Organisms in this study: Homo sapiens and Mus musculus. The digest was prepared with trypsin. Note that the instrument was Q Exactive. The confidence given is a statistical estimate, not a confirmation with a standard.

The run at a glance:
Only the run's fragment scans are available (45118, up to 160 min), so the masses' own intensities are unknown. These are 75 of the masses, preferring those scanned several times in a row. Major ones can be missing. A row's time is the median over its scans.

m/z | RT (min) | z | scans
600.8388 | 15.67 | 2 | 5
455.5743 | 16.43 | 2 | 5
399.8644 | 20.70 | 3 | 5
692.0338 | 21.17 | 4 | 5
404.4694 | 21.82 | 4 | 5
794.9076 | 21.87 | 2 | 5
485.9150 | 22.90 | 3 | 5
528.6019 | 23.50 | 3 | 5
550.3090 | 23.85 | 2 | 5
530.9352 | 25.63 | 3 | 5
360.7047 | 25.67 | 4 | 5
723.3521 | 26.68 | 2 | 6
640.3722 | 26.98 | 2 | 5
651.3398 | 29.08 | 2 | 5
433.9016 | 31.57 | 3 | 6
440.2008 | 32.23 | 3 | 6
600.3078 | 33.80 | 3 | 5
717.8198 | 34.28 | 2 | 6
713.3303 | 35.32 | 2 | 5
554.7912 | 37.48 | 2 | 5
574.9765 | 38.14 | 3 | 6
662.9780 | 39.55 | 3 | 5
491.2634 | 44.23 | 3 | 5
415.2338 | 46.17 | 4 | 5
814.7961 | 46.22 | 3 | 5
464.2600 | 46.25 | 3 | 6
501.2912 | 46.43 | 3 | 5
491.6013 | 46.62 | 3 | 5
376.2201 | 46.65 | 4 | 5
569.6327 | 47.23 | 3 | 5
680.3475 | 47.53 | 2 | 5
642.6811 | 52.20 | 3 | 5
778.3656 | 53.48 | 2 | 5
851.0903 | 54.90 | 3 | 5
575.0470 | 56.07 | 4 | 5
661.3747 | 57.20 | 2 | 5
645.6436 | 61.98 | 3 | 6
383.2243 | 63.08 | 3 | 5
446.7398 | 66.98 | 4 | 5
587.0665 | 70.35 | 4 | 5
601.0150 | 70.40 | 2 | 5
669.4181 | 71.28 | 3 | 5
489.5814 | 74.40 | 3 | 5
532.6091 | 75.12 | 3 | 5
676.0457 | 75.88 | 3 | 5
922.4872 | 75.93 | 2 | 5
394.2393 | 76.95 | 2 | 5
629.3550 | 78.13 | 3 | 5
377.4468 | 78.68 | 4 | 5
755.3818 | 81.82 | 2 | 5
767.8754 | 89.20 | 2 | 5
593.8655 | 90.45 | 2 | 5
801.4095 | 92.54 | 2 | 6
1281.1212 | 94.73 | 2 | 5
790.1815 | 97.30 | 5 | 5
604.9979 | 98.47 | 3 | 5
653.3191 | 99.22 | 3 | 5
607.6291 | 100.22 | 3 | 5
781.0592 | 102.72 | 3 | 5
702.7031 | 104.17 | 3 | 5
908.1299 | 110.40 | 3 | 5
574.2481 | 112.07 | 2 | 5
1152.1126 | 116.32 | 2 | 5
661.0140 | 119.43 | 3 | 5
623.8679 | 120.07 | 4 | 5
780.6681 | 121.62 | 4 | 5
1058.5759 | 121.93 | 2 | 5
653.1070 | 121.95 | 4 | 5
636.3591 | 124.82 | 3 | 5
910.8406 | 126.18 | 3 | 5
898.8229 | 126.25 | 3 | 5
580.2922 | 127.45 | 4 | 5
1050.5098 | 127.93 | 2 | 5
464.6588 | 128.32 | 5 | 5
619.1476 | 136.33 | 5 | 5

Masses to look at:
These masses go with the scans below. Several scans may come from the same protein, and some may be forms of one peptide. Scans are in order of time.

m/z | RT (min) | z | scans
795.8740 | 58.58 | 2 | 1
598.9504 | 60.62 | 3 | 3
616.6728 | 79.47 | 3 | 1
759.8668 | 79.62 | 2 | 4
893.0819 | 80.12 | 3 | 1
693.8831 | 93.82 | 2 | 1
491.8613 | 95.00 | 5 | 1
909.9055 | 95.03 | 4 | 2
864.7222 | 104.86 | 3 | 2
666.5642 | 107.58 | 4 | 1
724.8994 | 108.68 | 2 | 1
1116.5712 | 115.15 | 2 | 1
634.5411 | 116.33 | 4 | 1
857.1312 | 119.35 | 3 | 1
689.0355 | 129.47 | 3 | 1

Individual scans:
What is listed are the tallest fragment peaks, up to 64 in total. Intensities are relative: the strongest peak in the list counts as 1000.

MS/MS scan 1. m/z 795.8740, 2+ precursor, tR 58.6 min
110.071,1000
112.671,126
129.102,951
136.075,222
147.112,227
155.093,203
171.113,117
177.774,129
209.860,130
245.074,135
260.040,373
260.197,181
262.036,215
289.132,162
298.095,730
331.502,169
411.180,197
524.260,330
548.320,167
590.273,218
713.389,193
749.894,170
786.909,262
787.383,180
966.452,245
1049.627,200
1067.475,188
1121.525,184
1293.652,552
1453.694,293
First choice: HC(+57.02)LLTC(+57.02)EEC(+57.02)KIK
ID confidence: 0.99
From: OCIA domain-containing protein 2 (OCIAD2, Q56VL3)
Identified fragments: 110.071 (imm. H) | 129.102 (y1-H2O) | 147.112 (y1) | 260.197 (y2) | 289.132 (internal C(+57.02)K) | 298.095 (b2) | 411.180 (b3) | 524.260 (b4) | 548.320 (y4) | 966.452 (y7) | 1067.475 (y8) | 1293.652 (y10) | 1453.694 (y11)

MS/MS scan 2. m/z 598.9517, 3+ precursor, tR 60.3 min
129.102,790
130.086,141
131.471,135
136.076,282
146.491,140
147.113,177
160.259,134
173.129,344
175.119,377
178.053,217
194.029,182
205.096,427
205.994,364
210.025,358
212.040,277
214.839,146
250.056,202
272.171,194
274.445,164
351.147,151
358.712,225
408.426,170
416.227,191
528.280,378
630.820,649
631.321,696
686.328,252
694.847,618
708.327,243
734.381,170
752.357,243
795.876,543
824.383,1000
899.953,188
First choice: no reliable match

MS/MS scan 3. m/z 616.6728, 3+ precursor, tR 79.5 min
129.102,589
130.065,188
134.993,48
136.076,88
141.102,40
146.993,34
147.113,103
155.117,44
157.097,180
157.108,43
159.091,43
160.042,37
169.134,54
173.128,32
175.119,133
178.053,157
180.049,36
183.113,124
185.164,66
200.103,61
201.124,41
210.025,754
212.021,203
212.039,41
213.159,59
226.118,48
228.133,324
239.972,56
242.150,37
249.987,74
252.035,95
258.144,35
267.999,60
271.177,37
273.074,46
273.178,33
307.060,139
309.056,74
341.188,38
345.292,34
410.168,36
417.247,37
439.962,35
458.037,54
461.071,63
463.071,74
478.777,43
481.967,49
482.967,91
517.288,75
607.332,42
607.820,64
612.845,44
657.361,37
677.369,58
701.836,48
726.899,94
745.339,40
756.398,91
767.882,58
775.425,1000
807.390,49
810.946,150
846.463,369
First choice: GVAAPVERAQLGGPELQR
ID confidence: 0.90
From: Peptide deformylase, mitochondrial (PDF, Q9HBH1)
Identified fragments: 129.102 (a2) | 157.097 (b2) | 157.108 (y1-H2O) | 175.119 (y1) | 200.103 (internal AQ) | 228.133 (b3) | 242.150 (internal QL) | 341.188 (y6-H2O^2) | 612.845 (y11^2) | 677.369 (y12^2) | 726.899 (y13^2) | 756.398 (y7) | 775.425 (y14^2) | 810.946 (y15^2) | 846.463 (y16^2)

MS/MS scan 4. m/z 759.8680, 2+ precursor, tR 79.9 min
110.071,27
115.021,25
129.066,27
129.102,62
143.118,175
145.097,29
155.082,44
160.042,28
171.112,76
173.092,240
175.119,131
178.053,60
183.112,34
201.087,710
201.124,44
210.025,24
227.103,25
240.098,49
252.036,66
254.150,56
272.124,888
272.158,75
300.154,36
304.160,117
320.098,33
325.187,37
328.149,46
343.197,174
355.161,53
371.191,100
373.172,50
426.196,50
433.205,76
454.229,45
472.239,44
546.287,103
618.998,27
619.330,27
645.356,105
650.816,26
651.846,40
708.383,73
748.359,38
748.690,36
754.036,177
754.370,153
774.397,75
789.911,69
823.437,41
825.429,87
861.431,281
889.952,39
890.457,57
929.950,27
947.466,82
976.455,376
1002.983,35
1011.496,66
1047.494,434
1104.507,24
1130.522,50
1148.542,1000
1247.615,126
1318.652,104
First choice: AEAVTADSEVLEER
ID confidence: 0.99
From: Complex I assembly factor TIMMDC1, mitochondrial (TIMMDC1, Q9NPL8)
Identified fragments: 143.118 (internal AV-CO) | 171.112 (internal AV) | 173.092 (a2) | 175.119 (y1) | 183.112 (internal VT-H2O) | 201.087 (b2) | 201.124 (internal VT) | 254.150 (internal AVT-H2O) | 272.124 (b3) | 272.158 (internal AVT) | 300.154 (internal EAV) | 304.160 (y2) | 343.197 (a4) | 371.191 (b4) | 433.205 (y3) | 454.229 (b5-H2O) | 472.239 (b5) | 546.287 (y4) | 645.356 (y5) | 650.816 (y12-H2O^2) | 774.397 (y6) | 861.431 (y7) | 976.455 (y8) | 1047.494 (y9) | 1130.522 (y10-H2O) | 1148.542 (y10) | 1247.615 (y11) | 1318.652 (y12)

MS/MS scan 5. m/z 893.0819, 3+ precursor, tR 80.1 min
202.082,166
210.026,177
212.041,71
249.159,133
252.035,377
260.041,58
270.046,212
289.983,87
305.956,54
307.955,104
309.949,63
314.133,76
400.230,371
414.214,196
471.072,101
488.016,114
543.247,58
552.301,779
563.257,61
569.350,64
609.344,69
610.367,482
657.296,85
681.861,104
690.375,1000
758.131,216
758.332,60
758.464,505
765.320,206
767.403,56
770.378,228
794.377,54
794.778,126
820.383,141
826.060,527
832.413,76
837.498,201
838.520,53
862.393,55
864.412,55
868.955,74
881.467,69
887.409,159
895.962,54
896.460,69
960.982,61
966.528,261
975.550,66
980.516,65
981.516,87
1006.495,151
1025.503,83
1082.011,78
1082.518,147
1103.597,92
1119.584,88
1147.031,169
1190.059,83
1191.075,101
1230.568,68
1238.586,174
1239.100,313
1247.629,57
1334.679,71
First choice: SNPSENEEKEAQSQLIKSDEMQR
ID confidence: 0.90
From: DnaJ homolog subfamily C member 3 (DNAJC3, Q13217)
Identified fragments: 202.082 (b2) | 563.257 (y4) | 765.320 (y6) | 767.403 (y13^2) | 826.060 (y21^3) | 887.409 (precursor-NH3^3) | 895.962 (y15^2) | 896.460 (y15^2 M+1) | 1006.495 (y8) | 1082.011 (y18^2) | 1082.518 (y18^2 M+1) | 1119.584 (y9) | 1190.059 (y20^2) | 1238.586 (y21^2) | 1247.629 (y10) | 1334.679 (y11)

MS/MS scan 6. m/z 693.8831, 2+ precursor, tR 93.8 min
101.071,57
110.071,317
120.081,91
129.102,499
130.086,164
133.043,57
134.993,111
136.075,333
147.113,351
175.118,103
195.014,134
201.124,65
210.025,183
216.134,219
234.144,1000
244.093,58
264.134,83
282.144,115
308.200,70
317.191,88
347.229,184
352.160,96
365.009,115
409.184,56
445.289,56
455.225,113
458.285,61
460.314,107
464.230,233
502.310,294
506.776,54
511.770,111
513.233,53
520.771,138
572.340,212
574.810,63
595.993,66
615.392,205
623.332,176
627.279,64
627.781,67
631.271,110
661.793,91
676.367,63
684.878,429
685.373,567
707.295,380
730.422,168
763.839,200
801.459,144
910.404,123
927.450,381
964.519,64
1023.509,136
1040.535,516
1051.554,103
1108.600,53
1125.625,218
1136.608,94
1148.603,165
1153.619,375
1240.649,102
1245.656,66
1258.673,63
First choice: QDLDRGLELISK
ID confidence: 0.99
From: Mitochondrial import receptor subunit TOM70 (TOMM70, O94826)
Identified fragments: 101.071 (a1) | 129.102 (y1-H2O) | 130.086 (y1-NH3) | 147.113 (y1) | 201.124 (internal IS) | 216.134 (y2-H2O) | 234.144 (y2) | 244.093 (b2) | 347.229 (y3) | 455.225 (b8-H2O^2) | 458.285 (y8^2) | 460.314 (y4) | 464.230 (b8^2) | 511.770 (b9-H2O^2) | 520.771 (b9^2) | 572.340 (y10^2) | 684.878 (precursor-H2O^2) | 685.373 (precursor-NH3^2) | 927.450 (b8) | 1023.509 (b9-NH3) | 1040.535 (b9) | 1125.625 (a10) | 1153.619 (b10) | 1240.649 (b11)

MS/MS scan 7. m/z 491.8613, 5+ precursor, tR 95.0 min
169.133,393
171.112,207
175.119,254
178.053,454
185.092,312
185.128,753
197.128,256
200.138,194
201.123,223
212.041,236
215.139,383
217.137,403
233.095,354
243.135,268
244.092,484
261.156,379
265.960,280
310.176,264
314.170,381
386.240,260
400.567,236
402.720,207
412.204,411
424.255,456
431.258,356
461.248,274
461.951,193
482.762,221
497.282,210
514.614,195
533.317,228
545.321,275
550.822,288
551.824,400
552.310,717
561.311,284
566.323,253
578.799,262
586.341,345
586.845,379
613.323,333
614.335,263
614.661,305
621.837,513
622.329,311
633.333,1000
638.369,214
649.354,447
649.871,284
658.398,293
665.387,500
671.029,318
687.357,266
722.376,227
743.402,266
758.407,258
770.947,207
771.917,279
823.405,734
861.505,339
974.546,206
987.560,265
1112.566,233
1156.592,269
First choice: AIEMLGGELGSKIPVHPNDHVNK
ID confidence: 0.99
From: Fumarate hydratase, mitochondrial (FH, P07954)
Identified fragments: 185.128 (b2) | 244.092 (internal GGE) | 261.156 (y2) | 314.170 (b3) | 386.240 (internal LGSK) | 412.204 (y7^2) | 497.282 (y4) | 514.614 (y14^3) | 552.310 (y15^3) | 578.799 (y10^2) | 614.335 (y17^3) | 633.333 (y18^3) | 671.029 (y19^3) | 823.405 (y7) | 1156.592 (y10)
Apparently also in the isolation window: LRQYKDVAKPVIELYK/4 at m/z 491.54, with 310.176 (y2) | 561.311 (b4) | 665.387 (y5) | 861.505 (y7) | 974.546 (b8)

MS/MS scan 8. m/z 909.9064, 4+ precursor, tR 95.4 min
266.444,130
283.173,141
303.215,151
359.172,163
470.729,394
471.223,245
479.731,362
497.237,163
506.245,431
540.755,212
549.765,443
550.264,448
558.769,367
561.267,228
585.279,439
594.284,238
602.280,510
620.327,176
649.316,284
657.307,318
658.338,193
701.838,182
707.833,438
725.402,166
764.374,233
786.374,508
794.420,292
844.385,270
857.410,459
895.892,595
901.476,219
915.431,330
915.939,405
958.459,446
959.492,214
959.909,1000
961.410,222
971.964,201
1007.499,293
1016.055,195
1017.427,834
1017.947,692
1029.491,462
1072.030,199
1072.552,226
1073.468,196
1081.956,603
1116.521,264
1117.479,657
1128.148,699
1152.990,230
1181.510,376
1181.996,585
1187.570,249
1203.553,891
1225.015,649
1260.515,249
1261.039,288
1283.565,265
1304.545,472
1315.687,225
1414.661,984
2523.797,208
First choice: RPLSC(+57.02)DAASQAGSNYPRC(+57.02)WNC(+57.02)GGPWGPGREDR as its M+2 isotope
ID confidence: 0.45
From: Iron-sulfur cluster co-chaperone protein HscB (HSCB, Q8IWL3), if the peptide is right
Identified fragments: 479.731 (b9^2) | 786.374 (y7) | 958.459 (b9) | 1283.565 (b23^2)

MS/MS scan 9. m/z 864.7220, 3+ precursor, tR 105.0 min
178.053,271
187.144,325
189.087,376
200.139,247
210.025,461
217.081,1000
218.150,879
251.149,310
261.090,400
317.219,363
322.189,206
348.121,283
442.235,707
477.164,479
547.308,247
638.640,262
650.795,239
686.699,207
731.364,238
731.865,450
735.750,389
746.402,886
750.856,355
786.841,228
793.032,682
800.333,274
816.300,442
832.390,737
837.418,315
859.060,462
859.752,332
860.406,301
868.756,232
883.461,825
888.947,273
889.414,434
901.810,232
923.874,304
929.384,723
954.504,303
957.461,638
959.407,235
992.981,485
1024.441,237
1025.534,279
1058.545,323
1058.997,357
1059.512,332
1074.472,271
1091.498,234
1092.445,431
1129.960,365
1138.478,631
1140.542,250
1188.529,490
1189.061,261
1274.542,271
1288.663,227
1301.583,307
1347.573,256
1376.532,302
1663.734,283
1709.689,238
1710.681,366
First choice: SEMEMAHLYSLC(+57.02)DAAHAQTEVAK
ID confidence: 0.99
From: Mitochondrial import receptor subunit TOM70 (TOMM70, O94826)
Identified fragments: 189.087 (a2) | 200.139 (y2-H2O) | 217.081 (b2) | 218.150 (y2) | 251.149 (internal HL) | 261.090 (internal EM) | 317.219 (y3) | 322.189 (internal AHL) | 348.121 (b3) | 442.235 (y8^2) | 477.164 (b4) | 547.308 (y5) | 650.795 (y12^2) | 746.402 (y7) | 750.856 (y14^2) | 816.300 (b7) | 832.390 (y15^2) | 883.461 (y8) | 923.874 (b16^2) | 929.384 (b8) | 954.504 (y9) | 957.461 (y17^2) | 959.407 (b17^2) | 992.981 (y18^2) | 1025.534 (y10) | 1092.445 (b9) | 1129.960 (b20-NH3^2) | 1138.478 (b20^2) | 1188.529 (y21^2) | 1274.542 (b11-H2O) | 1709.689 (b15) | 1710.681 (b15 M+1)

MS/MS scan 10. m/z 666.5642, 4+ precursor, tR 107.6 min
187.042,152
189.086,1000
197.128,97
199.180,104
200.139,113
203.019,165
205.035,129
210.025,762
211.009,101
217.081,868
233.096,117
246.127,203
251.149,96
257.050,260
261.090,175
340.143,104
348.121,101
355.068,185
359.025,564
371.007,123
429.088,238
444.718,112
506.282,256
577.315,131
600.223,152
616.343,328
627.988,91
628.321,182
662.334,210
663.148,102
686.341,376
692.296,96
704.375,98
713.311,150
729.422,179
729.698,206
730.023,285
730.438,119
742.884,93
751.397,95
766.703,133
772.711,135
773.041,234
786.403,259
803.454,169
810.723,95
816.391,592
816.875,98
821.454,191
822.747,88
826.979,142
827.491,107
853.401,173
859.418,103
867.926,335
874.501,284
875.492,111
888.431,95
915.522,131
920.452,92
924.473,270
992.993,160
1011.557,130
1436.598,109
Relative to scan 9, the neutral mass is about 71.08 Da heavier. Shared peaks include scan 9's b2 and b3. Shifted by that mass, divided by the ion's charge: that scan's y12^2 to 686.341 (y13^2 here), y14^2 to 786.403 (y15^2 here), y15^2 to 867.926 (y16^2 here), y17^2 to 992.993 (y18^2 here).
First choice: SEMEMAHLYSLCDAAHAQTEVAKK
ID confidence: 0.99
From: Mitochondrial import receptor subunit TOM70 (TOMM70, O94826)
Identified fragments: 189.086 (a2) | 200.139 (internal AK) | 217.081 (b2) | 233.096 (internal EM-CO) | 251.149 (internal HL) | 261.090 (internal EM) | 340.143 (internal MAH) | 348.121 (b3) | 506.282 (y9^2) | 577.315 (y11^2) | 662.334 (y18^3) | 686.341 (y13^2) | 729.698 (y20^3) | 742.884 (y14^2) | 772.711 (y21^3) | 773.041 (y21^3 M+1) | 786.403 (y15^2) | 803.454 (y7) | 816.391 (y22^3) | 859.418 (y23^3) | 867.926 (y16^2) | 874.501 (y8) | 924.473 (y17^2) | 992.993 (y18^2) | 1011.557 (y9)

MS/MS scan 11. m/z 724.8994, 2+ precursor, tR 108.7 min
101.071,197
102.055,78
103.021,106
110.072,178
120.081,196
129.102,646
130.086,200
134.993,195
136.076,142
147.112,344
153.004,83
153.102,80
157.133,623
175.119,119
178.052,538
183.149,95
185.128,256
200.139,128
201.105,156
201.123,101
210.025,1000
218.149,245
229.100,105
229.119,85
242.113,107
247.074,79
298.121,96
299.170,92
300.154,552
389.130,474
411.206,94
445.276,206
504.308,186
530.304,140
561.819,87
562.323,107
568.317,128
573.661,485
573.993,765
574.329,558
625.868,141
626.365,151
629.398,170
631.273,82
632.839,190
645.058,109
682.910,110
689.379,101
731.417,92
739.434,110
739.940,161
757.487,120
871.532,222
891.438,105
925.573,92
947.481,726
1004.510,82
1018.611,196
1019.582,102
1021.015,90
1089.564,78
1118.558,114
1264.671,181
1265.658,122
First choice: AIDMFNKAINLAK
ID confidence: 0.99
From: Mitochondrial import receptor subunit TOM70 (TOMM70, O94826)
Identified fragments: 120.081 (imm. F) | 129.102 (y1-H2O) | 130.086 (y1-NH3) | 147.112 (y1) | 157.133 (a2) | 185.128 (b2) | 200.139 (y2-H2O) | 201.123 (y2-NH3) | 218.149 (y2) | 299.170 (internal AIN) | 300.154 (b3) | 445.276 (y4) | 629.398 (y6) | 632.839 (y11^2) | 689.379 (y12^2) | 757.487 (y7) | 871.532 (y8) | 891.438 (b8) | 1004.510 (b9) | 1018.611 (y9) | 1118.558 (b10) | 1264.671 (y11)

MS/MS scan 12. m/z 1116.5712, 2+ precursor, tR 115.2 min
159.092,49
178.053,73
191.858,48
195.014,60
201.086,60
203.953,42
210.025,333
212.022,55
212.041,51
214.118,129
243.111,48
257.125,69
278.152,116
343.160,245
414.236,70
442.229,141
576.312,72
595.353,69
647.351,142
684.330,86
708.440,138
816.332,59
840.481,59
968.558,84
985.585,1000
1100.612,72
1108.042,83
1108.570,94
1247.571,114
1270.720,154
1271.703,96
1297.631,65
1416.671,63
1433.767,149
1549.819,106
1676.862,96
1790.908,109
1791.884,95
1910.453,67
First choice: AAAEVNQDYGLDPKIANAIMK
ID confidence: 0.99
From: Fumarate hydratase, mitochondrial (FH, P07954)
Identified fragments: 201.086 (internal AE) | 214.118 (b3) | 257.125 (internal ANA) | 278.152 (y2) | 343.160 (b4) | 414.236 (a5) | 442.229 (b5) | 576.312 (y5) | 595.353 (internal PKIANA) | 647.351 (y6) | 684.330 (b7) | 968.558 (y9-NH3) | 985.585 (y9) | 1100.612 (y10) | 1270.720 (y12) | 1433.767 (y13) | 1676.862 (y15) | 1790.908 (y16)

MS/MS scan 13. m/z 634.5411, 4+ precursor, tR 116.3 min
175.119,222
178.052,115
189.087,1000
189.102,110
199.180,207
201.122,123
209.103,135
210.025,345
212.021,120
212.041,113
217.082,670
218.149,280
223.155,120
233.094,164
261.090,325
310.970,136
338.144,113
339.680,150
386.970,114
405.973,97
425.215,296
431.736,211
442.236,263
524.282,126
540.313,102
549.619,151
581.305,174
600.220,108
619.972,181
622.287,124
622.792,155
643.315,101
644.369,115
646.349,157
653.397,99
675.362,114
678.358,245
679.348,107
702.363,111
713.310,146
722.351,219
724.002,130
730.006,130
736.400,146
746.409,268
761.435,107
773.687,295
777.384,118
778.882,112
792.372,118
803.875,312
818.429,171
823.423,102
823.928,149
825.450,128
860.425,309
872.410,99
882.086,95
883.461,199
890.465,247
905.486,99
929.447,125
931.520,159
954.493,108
Relative to scan 9, the neutral mass is about 57.01 Da lighter. Shared peaks include that scan's b2, y2, y7, y8, y8^2 and y9. Moved by the same mass, divided by the ion's charge: that scan's y12^2 to 622.287, y14^2 to 722.351, y15^2 to 803.875.
First choice: SEMEMAHLYSLCDAAHAQTEVAK
ID confidence: 0.99
From: Mitochondrial import receptor subunit TOM70 (TOMM70, O94826)
Identified fragments: 189.087 (a2) | 201.122 (y2-NH3) | 217.082 (b2) | 218.149 (y2) | 442.236 (y8^2) | 622.287 (y12^2) | 622.792 (y12^2 M+1) | 643.315 (y18^3) | 675.362 (y6) | 722.351 (y14^2) | 730.006 (y20^3) | 746.409 (y7) | 773.687 (y21^3) | 803.875 (y15^2) | 860.425 (y16^2) | 883.461 (y8) | 954.493 (y9)

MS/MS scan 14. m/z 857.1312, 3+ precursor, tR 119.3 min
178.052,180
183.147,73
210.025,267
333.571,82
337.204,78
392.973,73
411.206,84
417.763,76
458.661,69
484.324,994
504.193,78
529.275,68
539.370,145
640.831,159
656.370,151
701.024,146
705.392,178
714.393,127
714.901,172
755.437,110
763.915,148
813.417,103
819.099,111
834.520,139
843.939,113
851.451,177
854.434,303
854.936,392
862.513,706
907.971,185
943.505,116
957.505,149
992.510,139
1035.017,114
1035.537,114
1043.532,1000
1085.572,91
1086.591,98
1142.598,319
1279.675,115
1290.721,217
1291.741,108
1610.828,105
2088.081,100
First choice: RLVLGPPEPPFSHVC(+57.02)QVGDPVLR
ID confidence: 0.90
From: Peptide deformylase, mitochondrial (PDF, Q9HBH1)
Identified fragments: 484.324 (y4) | 539.370 (b5) | 656.370 (y6) | 705.392 (b13-H2O^2) | 714.393 (b13^2) | 755.437 (y7) | 834.520 (a8) | 843.939 (b15^2) | 851.451 (precursor-NH3^3) | 854.434 (y15^2) | 854.936 (y15^2 M+1) | 862.513 (b8) | 907.971 (b16^2) | 957.505 (b17^2) | 1035.017 (b19-NH3^2) | 1043.532 (y9) | 1142.598 (y10) | 1290.721 (b12) | 1610.828 (y14)

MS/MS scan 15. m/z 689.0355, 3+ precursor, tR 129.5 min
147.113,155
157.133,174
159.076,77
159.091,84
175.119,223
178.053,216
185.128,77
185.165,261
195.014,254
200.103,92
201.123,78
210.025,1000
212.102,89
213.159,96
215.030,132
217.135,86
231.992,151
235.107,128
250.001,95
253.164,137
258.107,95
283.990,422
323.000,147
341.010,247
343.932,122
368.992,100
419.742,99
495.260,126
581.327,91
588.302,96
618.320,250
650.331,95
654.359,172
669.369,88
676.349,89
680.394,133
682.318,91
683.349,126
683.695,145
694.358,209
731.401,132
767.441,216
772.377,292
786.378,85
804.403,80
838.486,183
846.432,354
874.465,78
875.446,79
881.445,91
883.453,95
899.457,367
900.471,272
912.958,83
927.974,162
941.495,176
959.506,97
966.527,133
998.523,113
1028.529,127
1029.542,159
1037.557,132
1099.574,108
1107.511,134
First choice: LRPESALAQAQKCFALYR
ID confidence: 0.99
From: Mitochondrial import receptor subunit TOM70 (TOMM70, O94826)
Identified fragments: 175.119 (y1) | 253.164 (b2-NH3) | 419.742 (b8^2) | 495.260 (internal FALY) | 654.359 (b6) | 669.369 (y5) | 767.441 (b7) | 772.377 (y6) | 838.486 (b8) | 883.453 (y7-NH3) | 900.471 (y7) | 966.527 (b9) | 1028.529 (y8) | 1037.557 (b10) | 1099.574 (y9)

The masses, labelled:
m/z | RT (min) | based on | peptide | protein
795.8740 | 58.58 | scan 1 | HC(+57.02)LLTC(+57.02)EEC(+57.02)KIK | OCIAD2
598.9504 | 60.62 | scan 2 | unknown | -
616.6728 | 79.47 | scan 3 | GVAAPVERAQLGGPELQR | PDF
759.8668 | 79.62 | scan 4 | AEAVTADSEVLEER | TIMMDC1
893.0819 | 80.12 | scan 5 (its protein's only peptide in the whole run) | SNPSENEEKEAQSQLIKSDEMQR | DNAJC3 (rests on one peptide)
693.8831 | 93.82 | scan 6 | QDLDRGLELISK | TOMM70
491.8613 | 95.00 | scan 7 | AIEMLGGELGSKIPVHPNDHVNK | FH
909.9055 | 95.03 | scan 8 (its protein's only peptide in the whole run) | RPLSC(+57.02)DAASQAGSNYPRC(+57.02)WNC(+57.02)GGPWGPGREDR as its M+2 isotope (only a guess) | HSCB, if the peptide is right (rests on one peptide)
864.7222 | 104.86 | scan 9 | SEMEMAHLYSLC(+57.02)DAAHAQTEVAK | TOMM70
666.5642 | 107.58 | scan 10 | SEMEMAHLYSLCDAAHAQTEVAKK | TOMM70
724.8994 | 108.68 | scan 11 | AIDMFNKAINLAK | TOMM70
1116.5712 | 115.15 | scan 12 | AAAEVNQDYGLDPKIANAIMK | FH
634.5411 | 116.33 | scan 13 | SEMEMAHLYSLCDAAHAQTEVAK | TOMM70
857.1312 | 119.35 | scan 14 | RLVLGPPEPPFSHVC(+57.02)QVGDPVLR | PDF
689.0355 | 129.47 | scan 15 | LRPESALAQAQKCFALYR | TOMM70

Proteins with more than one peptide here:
- Scans 3 and 14: 2 peptides of Peptide deformylase, mitochondrial (PDF, Q9HBH1). These scans cover residues 54-94 of its 243 residues.
- Scans 6, 9, 10, 11, 13 and 15: 5 peptides of Mitochondrial import receptor subunit TOM70 (TOMM70, O94826). These scans cover residues 430-447, 525-536 and 564-600 of its 608 residues.
- Scans 7 and 12: 2 peptides of Fumarate hydratase, mitochondrial (FH, P07954). These scans cover residues 102-122 and 161-183 of its 510 residues.